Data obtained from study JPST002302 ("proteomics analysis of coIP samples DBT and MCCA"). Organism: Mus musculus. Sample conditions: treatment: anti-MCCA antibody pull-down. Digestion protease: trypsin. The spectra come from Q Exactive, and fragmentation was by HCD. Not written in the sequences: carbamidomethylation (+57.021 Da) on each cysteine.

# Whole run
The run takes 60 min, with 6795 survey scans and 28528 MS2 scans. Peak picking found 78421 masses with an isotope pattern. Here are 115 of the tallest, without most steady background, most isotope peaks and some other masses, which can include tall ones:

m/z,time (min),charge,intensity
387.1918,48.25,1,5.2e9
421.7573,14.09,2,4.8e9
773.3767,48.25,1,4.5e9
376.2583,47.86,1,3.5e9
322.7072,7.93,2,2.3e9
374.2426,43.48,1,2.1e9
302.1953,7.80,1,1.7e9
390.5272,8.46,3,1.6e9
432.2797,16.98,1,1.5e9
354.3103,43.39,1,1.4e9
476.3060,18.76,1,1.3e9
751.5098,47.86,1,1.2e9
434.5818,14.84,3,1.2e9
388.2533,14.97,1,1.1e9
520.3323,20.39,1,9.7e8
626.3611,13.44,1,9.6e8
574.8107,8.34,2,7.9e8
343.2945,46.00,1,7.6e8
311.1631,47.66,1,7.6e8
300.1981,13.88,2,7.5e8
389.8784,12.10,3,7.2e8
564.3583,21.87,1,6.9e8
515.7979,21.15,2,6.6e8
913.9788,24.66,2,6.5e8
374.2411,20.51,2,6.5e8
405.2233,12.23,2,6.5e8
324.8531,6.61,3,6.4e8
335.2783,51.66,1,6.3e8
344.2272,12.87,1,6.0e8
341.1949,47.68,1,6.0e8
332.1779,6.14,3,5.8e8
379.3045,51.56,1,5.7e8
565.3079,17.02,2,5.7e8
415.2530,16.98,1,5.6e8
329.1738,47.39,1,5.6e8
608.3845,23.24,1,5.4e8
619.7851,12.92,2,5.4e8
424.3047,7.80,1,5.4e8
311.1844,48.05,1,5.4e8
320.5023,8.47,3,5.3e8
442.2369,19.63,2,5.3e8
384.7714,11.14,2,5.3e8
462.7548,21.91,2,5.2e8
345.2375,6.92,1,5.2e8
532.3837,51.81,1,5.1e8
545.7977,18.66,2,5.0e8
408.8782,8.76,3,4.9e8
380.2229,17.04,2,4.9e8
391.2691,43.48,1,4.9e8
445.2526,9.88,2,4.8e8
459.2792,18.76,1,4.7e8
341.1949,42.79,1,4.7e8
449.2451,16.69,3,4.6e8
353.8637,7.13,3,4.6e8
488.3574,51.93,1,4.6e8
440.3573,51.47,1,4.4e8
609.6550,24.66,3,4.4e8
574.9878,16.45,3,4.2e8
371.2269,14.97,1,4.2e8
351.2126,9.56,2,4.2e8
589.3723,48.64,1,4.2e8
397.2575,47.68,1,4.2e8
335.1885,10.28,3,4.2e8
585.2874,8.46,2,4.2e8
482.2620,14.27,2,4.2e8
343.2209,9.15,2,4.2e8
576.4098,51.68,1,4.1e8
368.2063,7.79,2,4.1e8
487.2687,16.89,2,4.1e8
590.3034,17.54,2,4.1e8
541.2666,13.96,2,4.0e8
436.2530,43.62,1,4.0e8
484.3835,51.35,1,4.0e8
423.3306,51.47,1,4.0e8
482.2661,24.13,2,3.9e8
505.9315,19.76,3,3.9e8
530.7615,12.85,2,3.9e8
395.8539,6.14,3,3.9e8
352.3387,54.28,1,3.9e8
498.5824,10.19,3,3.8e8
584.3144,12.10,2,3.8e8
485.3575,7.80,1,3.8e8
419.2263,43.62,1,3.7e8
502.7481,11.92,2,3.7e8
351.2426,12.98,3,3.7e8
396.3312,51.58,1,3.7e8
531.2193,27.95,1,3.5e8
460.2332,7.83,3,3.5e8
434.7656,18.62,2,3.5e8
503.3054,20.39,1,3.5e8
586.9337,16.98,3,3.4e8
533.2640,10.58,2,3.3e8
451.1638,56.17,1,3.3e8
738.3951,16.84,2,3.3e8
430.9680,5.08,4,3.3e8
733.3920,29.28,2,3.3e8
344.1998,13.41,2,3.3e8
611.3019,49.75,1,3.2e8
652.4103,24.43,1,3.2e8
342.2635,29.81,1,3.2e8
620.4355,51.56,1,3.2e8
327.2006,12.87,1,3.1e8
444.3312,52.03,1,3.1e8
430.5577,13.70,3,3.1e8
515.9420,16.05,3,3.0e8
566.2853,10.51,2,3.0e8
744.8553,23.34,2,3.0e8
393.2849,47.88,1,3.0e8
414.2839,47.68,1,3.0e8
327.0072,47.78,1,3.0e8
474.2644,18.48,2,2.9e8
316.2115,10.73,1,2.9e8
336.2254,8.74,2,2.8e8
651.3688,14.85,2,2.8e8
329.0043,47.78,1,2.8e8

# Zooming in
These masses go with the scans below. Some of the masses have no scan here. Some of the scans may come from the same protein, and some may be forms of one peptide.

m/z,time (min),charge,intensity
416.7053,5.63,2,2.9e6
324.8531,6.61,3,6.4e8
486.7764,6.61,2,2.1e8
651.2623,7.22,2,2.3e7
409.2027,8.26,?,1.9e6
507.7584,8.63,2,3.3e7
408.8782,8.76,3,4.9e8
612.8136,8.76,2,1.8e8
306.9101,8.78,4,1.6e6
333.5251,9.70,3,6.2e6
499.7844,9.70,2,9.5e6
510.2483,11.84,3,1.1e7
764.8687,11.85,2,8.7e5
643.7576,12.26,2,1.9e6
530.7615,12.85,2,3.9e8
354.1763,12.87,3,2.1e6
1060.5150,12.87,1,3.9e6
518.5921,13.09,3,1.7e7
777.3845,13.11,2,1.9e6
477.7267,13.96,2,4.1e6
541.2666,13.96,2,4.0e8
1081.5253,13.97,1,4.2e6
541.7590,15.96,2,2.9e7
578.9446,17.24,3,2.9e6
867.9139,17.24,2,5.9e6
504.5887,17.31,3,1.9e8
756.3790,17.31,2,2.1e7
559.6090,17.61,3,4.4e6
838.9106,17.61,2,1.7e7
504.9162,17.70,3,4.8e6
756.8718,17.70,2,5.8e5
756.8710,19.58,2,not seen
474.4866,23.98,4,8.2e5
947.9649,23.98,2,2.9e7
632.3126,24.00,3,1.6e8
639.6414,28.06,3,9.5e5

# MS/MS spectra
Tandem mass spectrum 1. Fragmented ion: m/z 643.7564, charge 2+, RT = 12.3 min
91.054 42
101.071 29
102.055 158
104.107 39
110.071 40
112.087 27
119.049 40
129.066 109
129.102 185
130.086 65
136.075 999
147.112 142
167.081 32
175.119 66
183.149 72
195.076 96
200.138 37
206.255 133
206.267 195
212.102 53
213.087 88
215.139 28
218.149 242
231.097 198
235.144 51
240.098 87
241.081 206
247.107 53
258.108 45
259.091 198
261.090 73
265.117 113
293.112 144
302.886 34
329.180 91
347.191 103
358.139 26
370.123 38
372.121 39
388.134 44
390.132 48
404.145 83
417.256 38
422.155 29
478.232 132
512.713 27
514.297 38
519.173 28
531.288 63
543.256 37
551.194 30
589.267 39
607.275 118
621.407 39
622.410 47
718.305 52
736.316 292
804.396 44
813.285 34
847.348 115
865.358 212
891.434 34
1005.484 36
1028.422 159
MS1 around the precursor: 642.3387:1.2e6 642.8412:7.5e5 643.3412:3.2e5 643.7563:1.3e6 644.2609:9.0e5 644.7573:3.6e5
Peptide call: EQ[+0.9840]YEEEMEAK
Chance of being right: 95%
From: Myosin-6 (Myh6, Q02566)
Labelled peaks: 102.055 a1; 129.102 y1-H2O; 130.086 y1-NH3; 136.075 imm(Y); 147.112 y1; 200.138 y2-H2O; 218.149 y2; 231.097 a2; 241.081 b2-H2O; 259.091 b2; 261.090 int(EM); 265.117 int(Q[+0.9840]Y-CO); 293.112 int(Q[+0.9840]Y); 329.180 y3-H2O; 347.191 y3; 370.123 int(EEE-H2O); 372.121 int(EEM-H2O); 388.134 int(EEE); 390.132 int(EEM); 404.145 b3-H2O; 422.155 b3; 478.232 y4; 519.173 int(EEEM); 551.194 b4; 589.267 y5-H2O; 607.275 y5; 718.305 y6-H2O; 736.316 y6; 847.348 y7-H2O; 865.358 y7; 1028.422 y8

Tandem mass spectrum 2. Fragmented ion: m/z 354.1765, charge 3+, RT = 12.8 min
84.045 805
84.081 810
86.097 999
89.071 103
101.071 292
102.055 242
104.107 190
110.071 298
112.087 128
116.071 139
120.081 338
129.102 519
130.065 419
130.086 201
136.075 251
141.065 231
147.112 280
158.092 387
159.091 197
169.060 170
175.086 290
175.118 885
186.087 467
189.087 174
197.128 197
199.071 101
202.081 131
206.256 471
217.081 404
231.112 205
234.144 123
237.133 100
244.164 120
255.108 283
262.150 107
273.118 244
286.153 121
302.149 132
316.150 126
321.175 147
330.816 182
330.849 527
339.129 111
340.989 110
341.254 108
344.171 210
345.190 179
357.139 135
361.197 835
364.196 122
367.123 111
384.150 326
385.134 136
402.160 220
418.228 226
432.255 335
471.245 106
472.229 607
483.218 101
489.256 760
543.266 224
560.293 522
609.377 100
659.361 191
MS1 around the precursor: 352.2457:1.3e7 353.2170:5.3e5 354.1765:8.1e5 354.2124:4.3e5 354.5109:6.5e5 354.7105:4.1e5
Peptide call: ANSEVAQWR
Chance of being right: 99%
From: Myosin-6 (Myh6, Q02566) (or a close relative)
Labelled peaks: 84.045 imm(E-H2O); 101.071 imm(Q); 102.055 imm(E); 112.087 imm(R-NH3); 158.092 a2; 159.091 imm(W); 169.060 b2-NH3; 175.118 y1; 186.087 b2; 255.108 b3-H2O; 273.118 b3; 316.150 int(SEV); 344.171 y2-NH3; 361.197 y2; 384.150 b4-H2O; 385.134 b4-NH3; 402.160 b4; 471.245 y3-H2O; 472.229 y3-NH3; 483.218 b5-H2O; 489.256 y3; 543.266 y4-NH3; 560.293 y4; 659.361 y5

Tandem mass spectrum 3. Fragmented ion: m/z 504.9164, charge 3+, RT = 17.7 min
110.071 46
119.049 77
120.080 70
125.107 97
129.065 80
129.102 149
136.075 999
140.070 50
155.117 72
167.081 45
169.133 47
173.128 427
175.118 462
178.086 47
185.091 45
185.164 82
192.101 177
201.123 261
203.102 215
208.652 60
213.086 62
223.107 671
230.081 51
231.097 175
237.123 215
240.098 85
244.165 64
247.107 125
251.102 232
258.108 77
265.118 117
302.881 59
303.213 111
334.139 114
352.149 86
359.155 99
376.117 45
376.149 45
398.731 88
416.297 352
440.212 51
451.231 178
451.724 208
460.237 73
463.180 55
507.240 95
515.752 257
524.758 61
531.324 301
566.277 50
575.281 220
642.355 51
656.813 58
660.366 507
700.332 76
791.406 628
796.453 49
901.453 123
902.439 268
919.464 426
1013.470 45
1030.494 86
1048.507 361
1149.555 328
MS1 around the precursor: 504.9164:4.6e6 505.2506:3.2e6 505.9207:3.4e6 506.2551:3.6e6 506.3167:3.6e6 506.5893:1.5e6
Peptide call: LSYTQ[+0.9840]QMEDLKR
Chance of being right: 99%
From: Myosin-6 (Myh6, Q02566)
Labelled peaks: 136.075 imm(Y); 173.128 a2; 175.118 y1; 201.123 b2; 203.102 int(TQ[+0.9840]-CO); 208.652 y3++; 213.086 int(TQ[+0.9840]-H2O); 223.107 int(SY-CO); 231.097 int(TQ[+0.9840]); 237.123 int(YT-CO); 247.107 int(YT-H2O); 251.102 int(SY); 258.108 int(Q[+0.9840]Q); 265.118 int(YT); 303.213 y2; 334.139 int(SYT-H2O); 352.149 int(SYT); 359.155 int(TQ[+0.9840]Q); 376.117 int(MED); 416.297 y3; 451.231 y7-H2O++; 451.724 y7-NH3++; 460.237 y7++; 515.752 y8-H2O++; 524.758 y8++; 531.324 y4; 566.277 y9-H2O++; 575.281 y9++; 642.355 y5-H2O; 656.813 y10++; 660.366 y5; 700.332 y11++; 791.406 y6; 901.453 y7-H2O; 902.439 y7-NH3; 919.464 y7; 1030.494 y8-H2O; 1048.507 y8; 1149.555 y9

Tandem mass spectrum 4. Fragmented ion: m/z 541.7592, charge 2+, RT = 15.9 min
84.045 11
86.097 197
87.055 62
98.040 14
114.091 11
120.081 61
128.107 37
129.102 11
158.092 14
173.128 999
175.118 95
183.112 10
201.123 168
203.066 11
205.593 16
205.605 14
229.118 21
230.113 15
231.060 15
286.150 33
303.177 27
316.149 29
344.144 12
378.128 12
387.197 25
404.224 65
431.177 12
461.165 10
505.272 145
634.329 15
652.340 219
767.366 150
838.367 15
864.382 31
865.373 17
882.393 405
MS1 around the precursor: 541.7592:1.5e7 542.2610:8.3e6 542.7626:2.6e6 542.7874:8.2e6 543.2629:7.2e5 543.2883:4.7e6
Peptide call: SLN[+0.9840]DFTTQR
Chance of being right: 99%
From: Myosin-6 (Myh6, Q02566)
Labelled peaks: 84.045 imm(Q-NH3); 86.097 imm(L/I); 120.081 imm(F); 158.092 y1-NH3; 173.128 a2; 175.118 y1; 183.112 b2-H2O; 201.123 b2; 203.066 int(N[+0.9840]D-CO); 229.118 int(LN[+0.9840]); 230.113 int(TQ); 231.060 int(N[+0.9840]D); 286.150 y2-NH3; 303.177 y2; 316.149 b3; 344.144 int(LN[+0.9840]D); 378.128 int(N[+0.9840]DF); 387.197 y3-NH3; 404.224 y3; 431.177 b4; 505.272 y4; 634.329 y5-H2O; 652.340 y5; 767.366 y6; 864.382 y7-H2O; 865.373 y7-NH3; 882.393 y7

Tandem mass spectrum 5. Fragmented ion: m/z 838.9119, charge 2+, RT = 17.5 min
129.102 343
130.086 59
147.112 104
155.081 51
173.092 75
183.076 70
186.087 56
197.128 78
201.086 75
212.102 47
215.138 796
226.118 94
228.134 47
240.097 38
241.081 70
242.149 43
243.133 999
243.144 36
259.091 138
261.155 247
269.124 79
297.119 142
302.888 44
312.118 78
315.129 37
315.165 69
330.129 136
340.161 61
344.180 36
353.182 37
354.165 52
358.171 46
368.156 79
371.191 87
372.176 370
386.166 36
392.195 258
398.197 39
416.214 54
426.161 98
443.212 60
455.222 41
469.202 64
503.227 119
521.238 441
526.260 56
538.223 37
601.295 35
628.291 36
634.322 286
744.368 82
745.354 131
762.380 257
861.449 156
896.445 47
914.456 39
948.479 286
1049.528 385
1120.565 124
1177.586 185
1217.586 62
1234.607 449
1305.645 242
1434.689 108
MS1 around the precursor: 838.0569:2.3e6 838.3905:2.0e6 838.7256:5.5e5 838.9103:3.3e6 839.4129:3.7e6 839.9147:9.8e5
Peptide call: LEEAGGATSVQIEMNK
Chance of being right: 99%
From: Myosin-6 (Myh6, Q02566) (or a close relative)
Labelled peaks: 129.102 y1-H2O; 130.086 y1-NH3; 147.112 y1; 155.081 int(AT-H2O); 173.092 int(AT); 183.076 int(EA-H2O); 186.087 int(AGG); 201.086 int(EA); 215.138 a2; 228.134 int(VQ); 241.081 int(EE-H2O); 242.149 int(QI); 243.133 b2; 243.144 y2-H2O; 259.091 int(EE); 261.155 y2; 312.118 int(EEA-H2O); 315.129 int(EAGG); 315.165 int(SVQ); 330.129 int(EEA); 344.180 a3; 353.182 int(QIE-H2O); 354.165 b3-H2O; 371.191 int(QIE); 372.176 b3; 392.195 y3; 416.214 int(TSVQ); 443.212 b4; 503.227 y4-H2O; 521.238 y4; 628.291 b7; 634.322 y5; 744.368 y6-H2O; 745.354 y6-NH3; 762.380 y6; 861.449 y7; 948.479 y8; 1049.528 y9; 1120.565 y10; 1177.586 y11; 1217.586 y12-NH3; 1234.607 y12; 1305.645 y13; 1434.689 y14

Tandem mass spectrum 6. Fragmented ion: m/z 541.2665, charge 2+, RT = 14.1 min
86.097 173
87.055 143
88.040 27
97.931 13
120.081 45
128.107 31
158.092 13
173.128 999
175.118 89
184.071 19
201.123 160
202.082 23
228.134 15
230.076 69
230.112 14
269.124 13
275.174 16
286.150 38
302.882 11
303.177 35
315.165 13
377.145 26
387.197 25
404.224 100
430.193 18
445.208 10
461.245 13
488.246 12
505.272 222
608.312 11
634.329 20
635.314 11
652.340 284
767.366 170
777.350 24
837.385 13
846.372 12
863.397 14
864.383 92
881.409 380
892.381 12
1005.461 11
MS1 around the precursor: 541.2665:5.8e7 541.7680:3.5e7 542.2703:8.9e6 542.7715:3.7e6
Against scan 4, the neutral mass is about 0.99 Da lighter. The peaks in common include that scan's b2, y1, y2, y3, y4, y5 and y6. Moved by the same mass: scan 4's b3 to 315.165, b4 to 430.193, y7 to 881.409.
Peptide call: SLNDFTTQR
Chance of being right: 99%
From: Myosin-6 (Myh6, Q02566)
Labelled peaks: 86.097 imm(L/I); 87.055 imm(N); 88.040 imm(D); 120.081 imm(F); 158.092 y1-NH3; 173.128 a2; 175.118 y1; 201.123 b2; 202.082 int(ND-CO); 228.134 int(LN); 230.076 int(ND); 230.112 int(TQ); 286.150 y2-NH3; 303.177 y2; 315.165 b3; 377.145 int(NDF); 387.197 y3-NH3; 404.224 y3; 430.193 b4; 488.246 y4-NH3; 505.272 y4; 634.329 y5-H2O; 635.314 y5-NH3; 652.340 y5; 767.366 y6; 863.397 y7-H2O; 864.383 y7-NH3; 881.409 y7

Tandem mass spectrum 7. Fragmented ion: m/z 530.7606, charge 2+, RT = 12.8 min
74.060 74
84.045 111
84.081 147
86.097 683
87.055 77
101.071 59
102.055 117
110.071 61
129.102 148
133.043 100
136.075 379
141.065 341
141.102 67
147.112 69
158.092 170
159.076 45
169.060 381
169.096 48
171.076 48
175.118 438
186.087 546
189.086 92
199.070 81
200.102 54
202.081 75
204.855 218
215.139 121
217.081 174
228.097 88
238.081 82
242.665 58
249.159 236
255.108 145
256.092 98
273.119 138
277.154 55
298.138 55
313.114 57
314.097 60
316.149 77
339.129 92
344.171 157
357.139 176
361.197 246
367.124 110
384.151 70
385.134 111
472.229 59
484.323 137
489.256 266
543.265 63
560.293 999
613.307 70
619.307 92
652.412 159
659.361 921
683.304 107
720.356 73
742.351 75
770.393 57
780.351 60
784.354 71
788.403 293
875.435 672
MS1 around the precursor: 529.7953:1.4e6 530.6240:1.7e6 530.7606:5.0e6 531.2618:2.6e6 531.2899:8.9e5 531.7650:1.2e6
Same neutral mass as scan 2, in a different charge state and at about the same time. The peaks in common include scan 2's b2, b3, y1, y2, y3, y4 and y5.
Peptide call: ANSEVAQWR
Chance of being right: 99%
From: Myosin-6 (Myh6, Q02566) (or a close relative)
Labelled peaks: 84.045 imm(E-H2O); 87.055 imm(N); 101.071 imm(Q); 102.055 imm(E); 158.092 a2; 169.060 b2-NH3; 175.118 y1; 186.087 b2; 189.086 int(SE-CO); 199.070 int(SE-H2O); 200.102 int(AQ); 202.081 int(NS); 217.081 int(SE); 255.108 b3-H2O; 256.092 b3-NH3; 273.119 b3; 298.138 int(SEV-H2O); 316.149 int(SEV); 344.171 y2-NH3; 361.197 y2; 384.151 b4-H2O; 385.134 b4-NH3; 472.229 y3-NH3; 489.256 y3; 543.265 y4-NH3; 560.293 y4; 659.361 y5; 683.304 b7-NH3; 770.393 y6-H2O; 788.403 y6; 875.435 y7

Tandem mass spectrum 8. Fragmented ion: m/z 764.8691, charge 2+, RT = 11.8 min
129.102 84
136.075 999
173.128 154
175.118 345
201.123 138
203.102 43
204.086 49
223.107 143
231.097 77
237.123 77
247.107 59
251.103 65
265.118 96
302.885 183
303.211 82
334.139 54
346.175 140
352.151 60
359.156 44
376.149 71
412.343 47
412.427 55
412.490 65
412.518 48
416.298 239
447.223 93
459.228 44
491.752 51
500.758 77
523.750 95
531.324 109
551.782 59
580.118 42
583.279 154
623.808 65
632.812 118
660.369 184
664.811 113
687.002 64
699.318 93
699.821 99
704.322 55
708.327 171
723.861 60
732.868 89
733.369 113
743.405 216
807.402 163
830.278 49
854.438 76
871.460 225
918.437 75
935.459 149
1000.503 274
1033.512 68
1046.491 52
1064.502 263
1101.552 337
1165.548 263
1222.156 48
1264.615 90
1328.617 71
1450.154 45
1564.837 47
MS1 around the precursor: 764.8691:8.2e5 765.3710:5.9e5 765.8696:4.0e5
Against scan 3, the neutral mass is about 16.00 Da heavier. Shared peaks include that scan's b2, y1, y2, y3, y4 and y5. Moved by the same mass, divided by the ion's charge: that scan's y6 to 807.402, y7 to 935.459, y8 to 1064.502, y9 to 1165.548, y9++ to 583.279.
Peptide call: LSYTQ[+0.9840]QM[+15.9949]EDLKR
Chance of being right: 98%
From: Myosin-6 (Myh6, Q02566)
Labelled peaks: 136.075 imm(Y); 173.128 a2; 175.118 y1; 201.123 b2; 203.102 int(TQ[+0.9840]-CO); 223.107 int(SY-CO); 231.097 int(TQ[+0.9840]); 237.123 int(YT-CO); 247.107 int(YT-H2O); 251.103 int(SY); 265.118 int(YT); 303.211 y2; 334.139 int(SYT-H2O); 346.175 b3-H2O; 352.151 int(SYT); 359.156 int(TQ[+0.9840]Q); 416.298 y3; 447.223 b4-H2O; 459.228 y7-H2O++; 523.750 y8-H2O++; 531.324 y4; 583.279 y9++; 632.812 y10-CH4SO++; 660.369 y5; 664.811 y10++; 699.318 y11-H2O++; 699.821 y11-NH3++; 704.322 b6-H2O; 708.327 y11++; 732.868 prec-CH4SO++; 733.369 prec-CH4SO++ M+1; 743.405 y6-CH4SO; 807.402 y6; 871.460 y7-CH4SO; 918.437 y7-NH3; 935.459 y7; 1000.503 y8-CH4SO; 1046.491 y8-H2O; 1064.502 y8; 1101.552 y9-CH4SO; 1165.548 y9; 1264.615 y10-CH4SO; 1328.617 y10

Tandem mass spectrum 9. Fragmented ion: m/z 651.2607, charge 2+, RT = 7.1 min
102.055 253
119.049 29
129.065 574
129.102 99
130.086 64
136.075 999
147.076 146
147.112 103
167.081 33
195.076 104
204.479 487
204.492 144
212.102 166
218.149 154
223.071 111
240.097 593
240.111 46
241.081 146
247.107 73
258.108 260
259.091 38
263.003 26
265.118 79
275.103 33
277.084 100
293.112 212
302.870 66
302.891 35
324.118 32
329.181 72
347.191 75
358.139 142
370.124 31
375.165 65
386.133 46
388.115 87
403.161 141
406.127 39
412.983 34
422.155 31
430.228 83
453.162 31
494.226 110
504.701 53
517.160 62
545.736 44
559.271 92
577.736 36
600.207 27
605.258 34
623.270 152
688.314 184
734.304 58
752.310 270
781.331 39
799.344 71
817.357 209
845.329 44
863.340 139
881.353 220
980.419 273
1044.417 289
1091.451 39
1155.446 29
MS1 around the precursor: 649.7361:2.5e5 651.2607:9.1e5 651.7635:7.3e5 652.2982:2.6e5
Compared with scan 1, the neutral mass is about 15.01 Da heavier. Shared peaks include that scan's y1, y2 and y3.
Peptide call: EQYEEEM[+15.9949]EAK
Chance of being right: 99%
From: Myosin-6 (Myh6, Q02566)
Labelled peaks: 102.055 a1; 129.102 y1-H2O; 130.086 y1-NH3; 136.075 imm(Y); 147.112 y1; 218.149 y2; 240.097 b2-H2O; 241.081 b2-NH3; 258.108 b2; 259.091 int(EE); 265.118 int(YE-CO); 275.103 int(YE-H2O); 277.084 int(EM[+15.9949]); 293.112 int(YE); 329.181 y3-H2O; 347.191 y3; 388.115 int(EEM[+15.9949]-H2O); 403.161 b3-H2O; 406.127 int(EEM[+15.9949]); 422.155 int(YEE); 430.228 y4-CH4SO; 494.226 y4; 559.271 y5-CH4SO; 577.736 y9-H2O++; 605.258 y5-H2O; 623.270 y5; 688.314 y6-CH4SO; 734.304 y6-H2O; 752.310 y6; 817.357 y7-CH4SO; 863.340 y7-H2O; 881.353 y7; 980.419 y8-CH4SO; 1044.417 y8; 1155.446 y9-NH3

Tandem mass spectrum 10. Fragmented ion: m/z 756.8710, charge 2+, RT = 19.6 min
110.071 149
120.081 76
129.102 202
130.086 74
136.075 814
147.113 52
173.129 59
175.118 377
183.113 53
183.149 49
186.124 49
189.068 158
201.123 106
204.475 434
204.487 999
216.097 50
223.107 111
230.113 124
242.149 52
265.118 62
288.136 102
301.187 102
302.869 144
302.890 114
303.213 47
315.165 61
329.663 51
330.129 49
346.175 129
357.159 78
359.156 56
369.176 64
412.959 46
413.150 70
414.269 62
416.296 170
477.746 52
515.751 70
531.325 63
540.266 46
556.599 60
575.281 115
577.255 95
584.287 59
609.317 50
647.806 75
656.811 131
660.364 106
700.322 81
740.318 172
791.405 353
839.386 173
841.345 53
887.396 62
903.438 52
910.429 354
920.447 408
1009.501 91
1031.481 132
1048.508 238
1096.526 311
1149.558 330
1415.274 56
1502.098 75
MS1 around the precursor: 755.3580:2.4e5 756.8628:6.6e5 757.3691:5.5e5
The same neutral mass as scan 3, at another charge, but 2 min later. A modification may sit on another residue here, which would move the fragments between the two sites. The peaks in common include scan 3's y4, y5, y6, y8, y9, y9++, y10++ and y11++.
Peptide call: LSYTQQ[+0.9840]MEDLKR
Chance of being right: 99%
From: Myosin-6 (Myh6, Q02566)
Labelled peaks: 136.075 imm(Y); 173.129 a2; 175.118 y1; 183.113 b2-H2O; 201.123 b2; 230.113 int(TQ); 265.118 int(YT); 303.213 y2; 346.175 b3-H2O; 359.156 int(TQQ[+0.9840]); 416.296 y3; 515.751 y8-H2O++; 531.325 y4; 575.281 y9++; 647.806 y10-H2O++; 656.811 y10++; 660.364 y5; 700.322 y11++; 791.405 y6; 920.447 y7; 1031.481 y8-NH3; 1048.508 y8; 1149.558 y9

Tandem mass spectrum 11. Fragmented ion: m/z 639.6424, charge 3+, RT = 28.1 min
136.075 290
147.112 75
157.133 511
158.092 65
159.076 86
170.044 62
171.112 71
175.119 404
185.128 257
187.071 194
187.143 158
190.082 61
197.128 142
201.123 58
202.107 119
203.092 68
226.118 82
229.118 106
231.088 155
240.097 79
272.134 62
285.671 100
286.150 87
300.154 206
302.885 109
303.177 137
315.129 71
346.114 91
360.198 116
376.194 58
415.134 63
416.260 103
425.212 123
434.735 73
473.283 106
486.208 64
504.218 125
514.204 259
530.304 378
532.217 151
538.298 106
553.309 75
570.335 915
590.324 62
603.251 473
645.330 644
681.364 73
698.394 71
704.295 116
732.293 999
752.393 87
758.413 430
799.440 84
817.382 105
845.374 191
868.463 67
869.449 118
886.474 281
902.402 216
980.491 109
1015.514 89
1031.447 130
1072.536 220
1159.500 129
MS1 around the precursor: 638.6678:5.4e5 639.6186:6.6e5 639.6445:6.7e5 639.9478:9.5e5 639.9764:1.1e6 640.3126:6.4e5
Peptide call: HADSVAELGEQIDNLQR with a sodium ion in place of a proton (+21.982 Da); the site is not settled
Chance of being right: 90%
From: Myosin-6 (Myh6, Q02566) (or a close relative)
Labelled peaks: 158.092 y1-NH3; 159.076 int(GE-CO); 171.112 int(VA); 175.119 y1; 187.071 int(GE); 201.123 int(ID-CO); 229.118 int(ID); 286.150 y2-NH3; 300.154 int(VAE); 303.177 y2; 315.129 int(GEQ); 346.114 b3; 415.134 b4-H2O; 416.260 y3; 434.735 y7-H2O++; 504.218 a5; 514.204 b5-H2O; 530.304 y4; 532.217 b5; 603.251 b6; 645.330 y5; 704.295 a7; 732.293 b7; 758.413 y6; 817.382 a8; 845.374 b8; 868.463 y7-H2O; 869.449 y7-NH3; 886.474 y7; 902.402 b9; 1015.514 y8; 1031.447 b10; 1072.536 y9; 1159.500 b11

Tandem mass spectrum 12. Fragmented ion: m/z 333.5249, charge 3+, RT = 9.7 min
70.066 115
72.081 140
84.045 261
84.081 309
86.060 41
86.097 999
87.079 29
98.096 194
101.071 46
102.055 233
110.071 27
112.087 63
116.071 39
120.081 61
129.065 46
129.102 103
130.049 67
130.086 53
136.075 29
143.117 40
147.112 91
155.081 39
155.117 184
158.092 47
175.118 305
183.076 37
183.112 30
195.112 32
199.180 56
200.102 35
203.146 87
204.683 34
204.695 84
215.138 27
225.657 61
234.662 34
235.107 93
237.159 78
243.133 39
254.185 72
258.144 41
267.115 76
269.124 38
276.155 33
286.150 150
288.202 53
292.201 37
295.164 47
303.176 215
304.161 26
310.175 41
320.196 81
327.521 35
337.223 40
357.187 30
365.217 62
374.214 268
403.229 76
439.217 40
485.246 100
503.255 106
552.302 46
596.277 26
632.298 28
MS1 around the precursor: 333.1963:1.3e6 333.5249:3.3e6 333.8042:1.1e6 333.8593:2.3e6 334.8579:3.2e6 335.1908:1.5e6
Peptide call: [+26.0157]-VKLEEAQR
Chance of being right: 85%
From: Myosin-6 (Myh6, Q02566)
Labelled peaks: 72.081 imm(V); 84.045 imm(E-H2O); 84.081 imm(K-NH3); 86.097 imm(L/I); 98.096 a1; 101.071 imm(Q); 102.055 imm(E); 112.087 imm(R-NH3); 158.092 y1-NH3; 175.118 y1; 200.102 int(AQ); 215.138 int(LE-CO); 237.159 b2-NH3; 243.133 int(LE); 254.185 b2; 286.150 y2-NH3; 303.176 y2; 327.521 prec-H2O+++; 357.187 y3-NH3; 374.214 y3; 485.246 y4-H2O; 503.255 y4; 632.298 y5

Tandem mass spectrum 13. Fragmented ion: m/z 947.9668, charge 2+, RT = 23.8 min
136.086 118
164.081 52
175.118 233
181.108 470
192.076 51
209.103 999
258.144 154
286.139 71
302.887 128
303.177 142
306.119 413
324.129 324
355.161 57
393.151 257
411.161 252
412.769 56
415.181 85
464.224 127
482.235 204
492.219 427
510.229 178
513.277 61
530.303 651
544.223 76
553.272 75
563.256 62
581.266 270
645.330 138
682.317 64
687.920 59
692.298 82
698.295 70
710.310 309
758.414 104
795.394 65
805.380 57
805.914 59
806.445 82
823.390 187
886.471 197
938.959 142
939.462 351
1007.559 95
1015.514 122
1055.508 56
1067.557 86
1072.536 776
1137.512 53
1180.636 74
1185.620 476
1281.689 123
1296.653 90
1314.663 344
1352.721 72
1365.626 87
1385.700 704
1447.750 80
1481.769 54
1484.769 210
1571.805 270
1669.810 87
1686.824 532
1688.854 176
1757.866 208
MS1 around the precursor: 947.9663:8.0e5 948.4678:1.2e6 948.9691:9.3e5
Relative to scan 11, the neutral mass is about 21.99 Da lighter. The peaks in common include that scan's y1, y2, y4, y5, y6, y7, y8 and y9. Shifted by that mass: that scan's b3 to 324.129, b5 to 510.229, b6 to 581.266, b7 to 710.310, b8 to 823.390.
Peptide call: HADSVAELGEQIDNLQR
Chance of being right: 99%
From: Myosin-6 (Myh6, Q02566) (or a close relative)
Labelled peaks: 175.118 y1; 181.108 a2; 209.103 b2; 258.144 int(SVA); 303.177 y2; 306.119 b3-H2O; 324.129 b3; 393.151 b4-H2O; 411.161 b4; 482.235 a5; 492.219 b5-H2O; 510.229 b5; 513.277 y4-NH3; 530.303 y4; 553.272 a6; 563.256 b6-H2O; 581.266 b6; 645.330 y5; 682.317 a7; 692.298 b7-H2O; 710.310 b7; 758.414 y6; 795.394 a8; 805.380 b8-H2O; 823.390 b8; 886.471 y7; 938.959 prec-H2O++; 1015.514 y8; 1055.508 y9-NH3; 1072.536 y9; 1137.512 b11; 1185.620 y10; 1296.653 y11-H2O; 1314.663 y11; 1365.626 b13; 1385.700 y12; 1484.769 y13; 1571.805 y14; 1669.810 y15-NH3; 1686.824 y15; 1757.866 y16

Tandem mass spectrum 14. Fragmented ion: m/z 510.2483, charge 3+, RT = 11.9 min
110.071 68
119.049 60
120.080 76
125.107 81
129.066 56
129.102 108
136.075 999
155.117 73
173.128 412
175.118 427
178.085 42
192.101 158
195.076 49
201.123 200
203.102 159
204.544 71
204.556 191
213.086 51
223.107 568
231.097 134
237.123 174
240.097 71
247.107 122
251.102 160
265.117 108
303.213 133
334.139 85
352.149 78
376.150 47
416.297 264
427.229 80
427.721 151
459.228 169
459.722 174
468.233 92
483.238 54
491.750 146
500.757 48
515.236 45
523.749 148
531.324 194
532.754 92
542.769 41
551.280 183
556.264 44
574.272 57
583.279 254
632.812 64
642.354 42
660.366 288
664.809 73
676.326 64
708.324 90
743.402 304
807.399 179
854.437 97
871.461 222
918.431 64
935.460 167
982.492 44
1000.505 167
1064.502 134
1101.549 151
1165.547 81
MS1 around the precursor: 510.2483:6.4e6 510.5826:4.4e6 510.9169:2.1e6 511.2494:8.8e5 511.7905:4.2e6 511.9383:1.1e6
The same neutral mass as scan 8, at another charge and at about the same time. The peaks in common include scan 8's y5, y6, y7, y8, y9, y9++, y10++ and y11++.
Peptide call: LSYTQ[+0.9840]QM[+15.9949]EDLKR
Chance of being right: 99%
From: Myosin-6 (Myh6, Q02566)
Labelled peaks: 136.075 imm(Y); 173.128 a2; 175.118 y1; 201.123 b2; 203.102 int(TQ[+0.9840]-CO); 213.086 int(TQ[+0.9840]-H2O); 223.107 int(SY-CO); 231.097 int(TQ[+0.9840]); 237.123 int(YT-CO); 247.107 int(YT-H2O); 251.102 int(SY); 265.117 int(YT); 303.213 y2; 334.139 int(SYT-H2O); 352.149 int(SYT); 416.297 y3; 459.228 y7-H2O++; 459.722 y7-NH3++; 468.233 y7++; 500.757 y8-CH4SO++; 523.749 y8-H2O++; 531.324 y4; 532.754 y8++; 551.280 y9-CH4SO++; 574.272 y9-H2O++; 583.279 y9++; 632.812 y10-CH4SO++; 642.354 y5-H2O; 660.366 y5; 664.809 y10++; 676.326 y11-CH4SO++; 708.324 y11++; 743.402 y6-CH4SO; 807.399 y6; 871.461 y7-CH4SO; 918.431 y7-NH3; 935.460 y7; 1000.505 y8-CH4SO; 1064.502 y8; 1101.549 y9-CH4SO; 1165.547 y9

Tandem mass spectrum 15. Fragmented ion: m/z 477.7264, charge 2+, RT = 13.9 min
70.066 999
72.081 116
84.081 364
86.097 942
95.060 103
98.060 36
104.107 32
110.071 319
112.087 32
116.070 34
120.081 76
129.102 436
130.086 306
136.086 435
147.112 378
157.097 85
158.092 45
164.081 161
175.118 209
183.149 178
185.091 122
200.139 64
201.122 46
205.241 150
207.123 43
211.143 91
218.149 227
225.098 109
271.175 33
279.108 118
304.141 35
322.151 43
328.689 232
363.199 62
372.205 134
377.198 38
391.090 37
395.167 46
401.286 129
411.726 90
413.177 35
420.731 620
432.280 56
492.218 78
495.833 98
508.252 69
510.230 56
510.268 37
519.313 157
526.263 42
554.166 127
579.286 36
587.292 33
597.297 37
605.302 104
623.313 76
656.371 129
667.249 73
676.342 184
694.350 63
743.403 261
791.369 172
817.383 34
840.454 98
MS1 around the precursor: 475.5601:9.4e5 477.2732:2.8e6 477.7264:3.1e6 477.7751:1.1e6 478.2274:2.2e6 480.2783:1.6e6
Peptide call: [+26.0157]-HDCDLLR
Chance of being right: 85%
From: Myosin-6 (Myh6, Q02566) (or a close relative)
Labelled peaks: 86.097 imm(L/I); 110.071 imm(H); 112.087 imm(R-NH3); 136.086 a1; 158.092 y1-NH3; 164.081 b1; 175.118 y1; 271.175 y2-NH3; 279.108 b2; 391.090 int(DCD); 401.286 y3; 554.166 b4; 667.249 b5; 676.342 y5; 791.369 y6

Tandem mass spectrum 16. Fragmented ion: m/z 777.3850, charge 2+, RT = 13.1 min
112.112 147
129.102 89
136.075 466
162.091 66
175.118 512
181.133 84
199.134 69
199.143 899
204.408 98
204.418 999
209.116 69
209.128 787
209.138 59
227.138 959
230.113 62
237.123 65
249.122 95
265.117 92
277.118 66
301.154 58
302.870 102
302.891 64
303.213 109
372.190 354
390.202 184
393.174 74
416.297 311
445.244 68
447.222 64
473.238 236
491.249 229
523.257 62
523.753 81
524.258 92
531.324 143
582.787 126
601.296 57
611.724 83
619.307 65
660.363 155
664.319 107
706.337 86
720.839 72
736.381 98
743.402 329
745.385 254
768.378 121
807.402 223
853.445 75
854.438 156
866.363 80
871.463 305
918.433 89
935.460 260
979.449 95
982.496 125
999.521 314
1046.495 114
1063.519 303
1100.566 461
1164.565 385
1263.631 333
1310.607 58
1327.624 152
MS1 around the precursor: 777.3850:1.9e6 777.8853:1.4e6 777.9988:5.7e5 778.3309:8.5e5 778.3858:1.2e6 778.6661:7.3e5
Against scan 8, the neutral mass is about 25.03 Da heavier. The peaks in common include scan 8's y1, y2, y3, y4, y5, y6 and y7.
Peptide call: [+26.0157]-LSYTQQM[+15.9949]EDLKR
Chance of being right: 85%
From: Myosin-6 (Myh6, Q02566)
Labelled peaks: 112.112 a1; 136.075 imm(Y); 175.118 y1; 199.143 a2; 209.128 b2-H2O; 227.138 b2; 230.113 int(TQ); 237.123 int(YT-CO); 265.117 int(YT); 303.213 y2; 372.190 b3-H2O; 390.202 b3; 393.174 int(YTQ); 416.297 y3; 473.238 b4-H2O; 491.249 b4; 523.257 y8-H2O++; 523.753 y8-NH3++; 524.258 y8-NH3++ M+1; 531.324 y4; 582.787 y9++; 601.296 b5-H2O; 619.307 b5; 660.363 y5; 664.319 y10++; 743.402 y6-CH4SO; 745.385 prec-CH4SO++; 768.378 prec-H2O++; 807.402 y6; 871.463 y7-CH4SO; 918.433 y7-NH3; 935.460 y7; 999.521 y8-CH4SO; 1046.495 y8-NH3; 1063.519 y8; 1100.566 y9-CH4SO; 1164.565 y9; 1263.631 y10-CH4SO; 1310.607 y10-NH3; 1327.624 y10

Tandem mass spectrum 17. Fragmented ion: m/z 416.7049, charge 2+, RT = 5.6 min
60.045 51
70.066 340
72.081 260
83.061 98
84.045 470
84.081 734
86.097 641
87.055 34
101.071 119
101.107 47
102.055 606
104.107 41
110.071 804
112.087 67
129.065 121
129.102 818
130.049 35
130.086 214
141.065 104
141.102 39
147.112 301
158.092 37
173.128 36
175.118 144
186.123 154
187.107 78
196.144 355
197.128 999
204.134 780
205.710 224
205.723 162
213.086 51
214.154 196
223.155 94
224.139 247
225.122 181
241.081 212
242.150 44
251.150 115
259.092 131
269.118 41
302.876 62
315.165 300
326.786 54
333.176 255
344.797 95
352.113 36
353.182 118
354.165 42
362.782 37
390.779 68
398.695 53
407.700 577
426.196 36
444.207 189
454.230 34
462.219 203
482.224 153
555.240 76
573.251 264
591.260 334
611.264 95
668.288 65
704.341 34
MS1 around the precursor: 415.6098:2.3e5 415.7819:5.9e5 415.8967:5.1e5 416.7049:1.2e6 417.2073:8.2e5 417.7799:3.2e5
Peptide call: QLEEEGK
Chance of being right: 99%
From: Myosin-6 (Myh6, Q02566)
Labelled peaks: 84.045 imm(E-H2O); 84.081 imm(K-NH3); 86.097 imm(L/I); 101.071 a1; 101.107 imm(K); 102.055 imm(E); 129.102 y1-H2O; 130.086 y1-NH3; 147.112 y1; 186.123 y2-H2O; 187.107 y2-NH3; 204.134 y2; 214.154 a2; 224.139 b2-H2O; 225.122 b2-NH3; 241.081 int(EE-H2O); 242.150 b2; 259.092 int(EE); 315.165 y3-H2O; 333.176 y3; 353.182 b3-H2O; 354.165 b3-NH3; 407.700 prec-H2O++; 444.207 y4-H2O; 462.219 y4; 482.224 b4-H2O; 573.251 y5-H2O; 591.260 y5; 611.264 b5-H2O; 668.288 b6-H2O; 704.341 y6

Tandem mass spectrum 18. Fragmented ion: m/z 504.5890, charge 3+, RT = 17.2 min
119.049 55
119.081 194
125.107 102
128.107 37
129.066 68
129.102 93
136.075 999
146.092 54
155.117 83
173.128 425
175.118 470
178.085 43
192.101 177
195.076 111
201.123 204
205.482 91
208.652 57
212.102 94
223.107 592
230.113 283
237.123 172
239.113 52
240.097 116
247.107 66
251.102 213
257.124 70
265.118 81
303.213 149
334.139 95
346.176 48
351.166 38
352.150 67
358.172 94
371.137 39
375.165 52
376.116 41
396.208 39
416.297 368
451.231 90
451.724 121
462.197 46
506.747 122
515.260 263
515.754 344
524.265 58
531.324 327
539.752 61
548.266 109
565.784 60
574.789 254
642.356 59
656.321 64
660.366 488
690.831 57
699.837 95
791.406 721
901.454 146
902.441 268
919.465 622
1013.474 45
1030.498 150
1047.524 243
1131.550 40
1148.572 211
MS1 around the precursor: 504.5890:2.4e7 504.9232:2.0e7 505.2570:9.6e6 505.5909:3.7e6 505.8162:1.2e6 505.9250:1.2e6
Relative to scan 3, this peptide measures about 0.98 Da lighter. Recurring here: that scan's y1, y2, y3, y3++, y4, y5, y6 and y7. Shifted by that mass, divided by the ion's charge: scan 3's y8 to 1047.524, y8++ to 524.265, y9 to 1148.572, y9++ to 574.789, y10++ to 656.321.
Peptide call: LSYTQQMEDLKR
Chance of being right: 99%
From: Myosin-6 (Myh6, Q02566)
Labelled peaks: 136.075 imm(Y); 173.128 a2; 175.118 y1; 201.123 b2; 208.652 y3++; 212.102 int(TQ-H2O); 223.107 int(SY-CO); 230.113 int(TQ); 237.123 int(YT-CO); 247.107 int(YT-H2O); 251.102 int(SY); 257.124 int(QQ); 265.118 int(YT); 303.213 y2; 334.139 int(SYT-H2O); 346.176 b3-H2O; 352.150 int(SYT); 358.172 int(TQQ); 376.116 int(MED); 396.208 y6++; 416.297 y3; 451.231 y7-H2O++; 451.724 y7-NH3++; 515.260 y8-H2O++; 515.754 y8-NH3++; 524.265 y8++; 531.324 y4; 565.784 y9-H2O++; 574.789 y9++; 642.356 y5-H2O; 656.321 y10++; 660.366 y5; 690.831 y11-H2O++; 699.837 y11++; 791.406 y6; 901.454 y7-H2O; 902.441 y7-NH3; 919.465 y7; 1030.498 y8-NH3; 1047.524 y8; 1131.550 y9-NH3; 1148.572 y9

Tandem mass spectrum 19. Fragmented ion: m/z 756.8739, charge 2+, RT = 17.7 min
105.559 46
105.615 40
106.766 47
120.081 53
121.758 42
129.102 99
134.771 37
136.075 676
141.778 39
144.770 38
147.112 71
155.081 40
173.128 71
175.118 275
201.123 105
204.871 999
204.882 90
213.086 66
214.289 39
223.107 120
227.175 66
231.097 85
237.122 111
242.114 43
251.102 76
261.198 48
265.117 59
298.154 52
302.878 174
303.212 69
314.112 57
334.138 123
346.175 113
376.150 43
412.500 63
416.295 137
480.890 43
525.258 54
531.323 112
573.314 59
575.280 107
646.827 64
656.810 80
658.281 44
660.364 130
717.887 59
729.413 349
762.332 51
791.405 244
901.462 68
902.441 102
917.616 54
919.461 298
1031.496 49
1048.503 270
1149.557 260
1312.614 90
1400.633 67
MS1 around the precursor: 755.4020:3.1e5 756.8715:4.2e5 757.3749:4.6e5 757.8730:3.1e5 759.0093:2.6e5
Same precursor as scan 10, but 2 min earlier. A modification may sit on another residue here, which would move the fragments between the two sites. Shared peaks include scan 10's y3, y4, y5, y6, y8, y9, y9++ and y10++.
Peptide call: LSYTQ[+0.9840]QMEDLKR
Chance of being right: 99%
From: Myosin-6 (Myh6, Q02566)
Labelled peaks: 136.075 imm(Y); 173.128 a2; 175.118 y1; 201.123 b2; 213.086 int(TQ[+0.9840]-H2O); 223.107 int(SY-CO); 231.097 int(TQ[+0.9840]); 237.122 int(YT-CO); 251.102 int(SY); 265.117 int(YT); 303.212 y2; 346.175 b3-H2O; 416.295 y3; 531.323 y4; 575.280 y9++; 656.810 y10++; 660.364 y5; 791.405 y6; 902.441 y7-NH3; 919.461 y7; 1048.503 y8; 1149.557 y9; 1312.614 y10

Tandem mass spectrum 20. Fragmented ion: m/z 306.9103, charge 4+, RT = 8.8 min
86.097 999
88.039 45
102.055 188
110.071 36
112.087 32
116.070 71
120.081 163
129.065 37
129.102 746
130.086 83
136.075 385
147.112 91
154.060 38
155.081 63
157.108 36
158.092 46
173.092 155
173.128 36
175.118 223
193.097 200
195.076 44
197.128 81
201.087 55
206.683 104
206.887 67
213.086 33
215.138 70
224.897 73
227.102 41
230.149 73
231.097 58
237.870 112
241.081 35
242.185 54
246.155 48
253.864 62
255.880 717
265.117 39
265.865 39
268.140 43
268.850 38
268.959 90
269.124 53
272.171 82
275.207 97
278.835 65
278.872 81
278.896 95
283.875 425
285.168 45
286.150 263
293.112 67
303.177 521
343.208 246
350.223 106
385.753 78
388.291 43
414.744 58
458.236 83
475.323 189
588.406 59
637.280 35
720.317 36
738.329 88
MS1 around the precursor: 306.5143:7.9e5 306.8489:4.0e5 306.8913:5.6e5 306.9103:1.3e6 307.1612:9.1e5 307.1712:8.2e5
Peptide call: TKYETDAIQR
Chance of being right: 90%
From: Myosin-6 (Myh6, Q02566) (or a close relative)
Labelled peaks: 86.097 imm(L/I); 88.039 imm(D); 102.055 imm(E); 112.087 imm(R-NH3); 136.075 imm(Y); 157.108 y1-H2O; 158.092 y1-NH3; 175.118 y1; 230.149 b2; 285.168 y2-H2O; 286.150 y2-NH3; 303.177 y2; 720.317 b6-H2O; 738.329 b6

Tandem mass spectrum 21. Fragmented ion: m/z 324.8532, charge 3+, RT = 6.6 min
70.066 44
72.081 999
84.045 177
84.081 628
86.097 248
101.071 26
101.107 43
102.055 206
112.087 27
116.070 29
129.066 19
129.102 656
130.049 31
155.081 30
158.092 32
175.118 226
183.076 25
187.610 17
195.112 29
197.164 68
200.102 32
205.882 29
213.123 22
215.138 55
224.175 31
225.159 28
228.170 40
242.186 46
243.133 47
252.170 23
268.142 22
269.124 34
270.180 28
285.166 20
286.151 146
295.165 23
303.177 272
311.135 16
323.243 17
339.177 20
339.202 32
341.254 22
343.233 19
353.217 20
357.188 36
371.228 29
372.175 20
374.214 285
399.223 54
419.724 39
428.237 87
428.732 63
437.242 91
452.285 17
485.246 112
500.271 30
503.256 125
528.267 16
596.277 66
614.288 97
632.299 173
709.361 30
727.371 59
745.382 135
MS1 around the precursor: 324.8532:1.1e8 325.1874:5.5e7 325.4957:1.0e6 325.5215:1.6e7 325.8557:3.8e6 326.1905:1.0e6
Against scan 12, this peptide measures about 26.02 Da lighter. The peaks in common include that scan's y1, y2, y3, y4 and y5. Moved by the same mass: that scan's b2 to 228.170.
Peptide call: VKLEEAQR
Chance of being right: 99%
From: Myosin-6 (Myh6, Q02566)
Labelled peaks: 72.081 imm(V); 84.045 imm(E-H2O); 84.081 imm(K-NH3); 86.097 imm(L/I); 101.071 imm(Q); 101.107 imm(K); 102.055 imm(E); 112.087 imm(R-NH3); 158.092 y1-NH3; 175.118 y1; 187.610 y3++; 200.102 int(AQ); 215.138 int(LE-CO); 228.170 b2; 242.186 int(KL); 243.133 int(LE); 285.166 y2-H2O; 286.151 y2-NH3; 303.177 y2; 323.243 b3-H2O; 341.254 b3; 353.217 int(KLE-H2O); 357.188 y3-NH3; 371.228 int(KLE); 372.175 int(LEE); 374.214 y3; 428.237 y7-H2O++; 428.732 y7-NH3++; 437.242 y7++; 452.285 b4-H2O; 485.246 y4-H2O; 500.271 int(KLEE); 503.256 y4; 614.288 y5-H2O; 632.299 y5; 727.371 y6-H2O; 745.382 y6

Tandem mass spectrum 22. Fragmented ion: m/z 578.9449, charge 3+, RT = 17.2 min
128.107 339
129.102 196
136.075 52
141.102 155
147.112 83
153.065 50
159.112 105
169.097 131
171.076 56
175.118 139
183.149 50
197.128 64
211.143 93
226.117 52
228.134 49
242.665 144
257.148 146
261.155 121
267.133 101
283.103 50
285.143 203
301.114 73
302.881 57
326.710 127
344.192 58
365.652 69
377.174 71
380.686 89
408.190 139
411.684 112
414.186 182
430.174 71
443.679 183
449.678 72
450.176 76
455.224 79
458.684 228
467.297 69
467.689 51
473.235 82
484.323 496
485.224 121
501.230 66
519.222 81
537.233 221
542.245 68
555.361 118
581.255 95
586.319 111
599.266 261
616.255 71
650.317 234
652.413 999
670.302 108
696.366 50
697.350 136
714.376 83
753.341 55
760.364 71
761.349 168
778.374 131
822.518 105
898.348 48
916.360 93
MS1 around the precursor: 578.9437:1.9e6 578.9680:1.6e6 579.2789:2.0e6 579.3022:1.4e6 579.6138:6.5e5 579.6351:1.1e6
Peptide call: [+42.0106]-LEEAGGATSVQIEM[+15.9949]NK
Chance of being right: 85%
From: Myosin-6 (Myh6, Q02566) (or a close relative)
Labelled peaks: 128.107 a1; 129.102 y1-H2O; 147.112 y1; 257.148 a2; 261.155 y2; 267.133 b2-H2O; 285.143 b2; 344.192 y3-CH4SO; 380.686 y6-H2O++; 408.190 y3; 414.186 b3; 473.235 y4-CH4SO; 485.224 b4; 519.222 y4-H2O; 537.233 y4; 542.245 b5; 581.255 b6-H2O; 586.319 y5-CH4SO; 599.266 b6; 650.317 y5; 670.302 b7; 714.376 y6-CH4SO; 753.341 b8-H2O; 760.364 y6-H2O; 761.349 y6-NH3; 778.374 y6

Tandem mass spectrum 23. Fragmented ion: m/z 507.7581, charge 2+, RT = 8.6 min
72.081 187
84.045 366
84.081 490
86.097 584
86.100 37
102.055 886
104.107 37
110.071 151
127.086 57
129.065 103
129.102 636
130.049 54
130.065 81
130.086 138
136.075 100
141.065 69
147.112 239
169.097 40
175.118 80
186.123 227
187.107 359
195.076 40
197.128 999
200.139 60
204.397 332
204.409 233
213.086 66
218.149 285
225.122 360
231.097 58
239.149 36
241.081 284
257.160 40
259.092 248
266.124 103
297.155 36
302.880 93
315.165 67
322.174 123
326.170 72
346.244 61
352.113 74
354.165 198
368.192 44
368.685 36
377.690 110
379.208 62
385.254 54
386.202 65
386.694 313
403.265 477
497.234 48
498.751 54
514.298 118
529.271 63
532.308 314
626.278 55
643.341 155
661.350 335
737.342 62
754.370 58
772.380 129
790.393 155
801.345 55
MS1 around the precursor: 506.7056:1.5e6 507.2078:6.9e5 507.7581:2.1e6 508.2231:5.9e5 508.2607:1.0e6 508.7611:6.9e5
Peptide call: [-17.0265]-QLEEEGKAK
Chance of being right: 99%
From: Myosin-6 (Myh6, Q02566)
Labelled peaks: 84.045 a1; 84.081 imm(K-NH3); 86.097 imm(L/I); 102.055 imm(E); 129.102 y1-H2O; 130.086 y1-NH3; 147.112 y1; 186.123 int(GK); 197.128 a2; 200.139 y2-H2O; 218.149 y2; 225.122 b2; 231.097 int(EE-CO); 241.081 int(EE-H2O); 257.160 int(GKA); 259.092 int(EE); 297.155 int(EGK-H2O); 315.165 int(EGK); 322.174 y6-H2O++; 326.170 a3; 346.244 y3; 354.165 b3; 385.254 y4-H2O; 386.202 int(EGKA); 386.694 y7-H2O++; 403.265 y4; 498.751 prec-H2O++; 514.298 y5-H2O; 532.308 y5; 643.341 y6-H2O; 661.350 y6; 772.380 y7-H2O; 790.393 y7

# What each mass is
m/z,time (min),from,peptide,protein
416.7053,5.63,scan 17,QLEEEGK,Myh6
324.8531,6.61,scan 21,VKLEEAQR,Myh6
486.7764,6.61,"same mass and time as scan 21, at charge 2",VKLEEAQR,Myh6
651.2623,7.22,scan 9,EQYEEEM[+15.9949]EAK,Myh6
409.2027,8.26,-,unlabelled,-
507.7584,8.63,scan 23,[-17.0265]-QLEEEGKAK,Myh6
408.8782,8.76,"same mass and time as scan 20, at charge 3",TKYETDAIQR,Myh6 (or a close relative)
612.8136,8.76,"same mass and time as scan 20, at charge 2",TKYETDAIQR,Myh6 (or a close relative)
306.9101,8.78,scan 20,TKYETDAIQR,Myh6 (or a close relative)
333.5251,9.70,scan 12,[+26.0157]-VKLEEAQR,Myh6
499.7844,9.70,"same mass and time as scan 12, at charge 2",[+26.0157]-VKLEEAQR,Myh6
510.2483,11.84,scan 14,LSYTQ[+0.9840]QM[+15.9949]EDLKR,Myh6
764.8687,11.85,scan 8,LSYTQ[+0.9840]QM[+15.9949]EDLKR,Myh6
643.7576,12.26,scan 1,EQ[+0.9840]YEEEMEAK,Myh6
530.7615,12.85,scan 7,ANSEVAQWR,Myh6 (or a close relative)
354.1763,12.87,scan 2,ANSEVAQWR,Myh6 (or a close relative)
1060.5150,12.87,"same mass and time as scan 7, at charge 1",ANSEVAQWR,Myh6 (or a close relative)
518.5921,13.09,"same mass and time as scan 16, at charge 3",[+26.0157]-LSYTQQM[+15.9949]EDLKR,Myh6
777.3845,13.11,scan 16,[+26.0157]-LSYTQQM[+15.9949]EDLKR,Myh6
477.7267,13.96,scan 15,[+26.0157]-HDCDLLR,Myh6 (or a close relative)
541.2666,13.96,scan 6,SLNDFTTQR,Myh6
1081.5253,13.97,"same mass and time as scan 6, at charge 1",SLNDFTTQR,Myh6
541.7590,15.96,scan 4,SLN[+0.9840]DFTTQR,Myh6
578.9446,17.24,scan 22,[+42.0106]-LEEAGGATSVQIEM[+15.9949]NK,Myh6 (or a close relative)
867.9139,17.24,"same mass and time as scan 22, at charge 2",[+42.0106]-LEEAGGATSVQIEM[+15.9949]NK,Myh6 (or a close relative)
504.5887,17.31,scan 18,LSYTQQMEDLKR,Myh6
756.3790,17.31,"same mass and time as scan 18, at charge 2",LSYTQQMEDLKR,Myh6
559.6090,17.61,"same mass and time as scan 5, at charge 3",LEEAGGATSVQIEMNK,Myh6 (or a close relative)
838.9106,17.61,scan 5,LEEAGGATSVQIEMNK,Myh6 (or a close relative)
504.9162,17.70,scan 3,LSYTQ[+0.9840]QMEDLKR,Myh6
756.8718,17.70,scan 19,LSYTQ[+0.9840]QMEDLKR,Myh6
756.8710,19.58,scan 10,LSYTQQ[+0.9840]MEDLKR,Myh6
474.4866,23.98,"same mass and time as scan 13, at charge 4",HADSVAELGEQIDNLQR,Myh6 (or a close relative)
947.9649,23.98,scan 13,HADSVAELGEQIDNLQR,Myh6 (or a close relative)
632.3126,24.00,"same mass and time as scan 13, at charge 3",HADSVAELGEQIDNLQR,Myh6 (or a close relative)
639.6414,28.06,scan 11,"HADSVAELGEQIDNLQR, carrying a sodium ion in place of a proton (+21.982 Da) at an undetermined site",Myh6 (or a close relative)

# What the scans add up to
- Scans 1, 2, 3, 4, 5, 6, 7, 8, 9, 10, 11, 12, 13, 14, 15, 16, 17, 18, 19, 20, 21, 22 and 23: 11 peptides of Myosin-6 (Myh6, Q02566). These scans cover residues 1152-1167, 1198-1214, 1263-1279, 1308-1328, 1340-1356 and 1366-1384 of its 1938 residues. 5 of the peptides could also come from a close relative.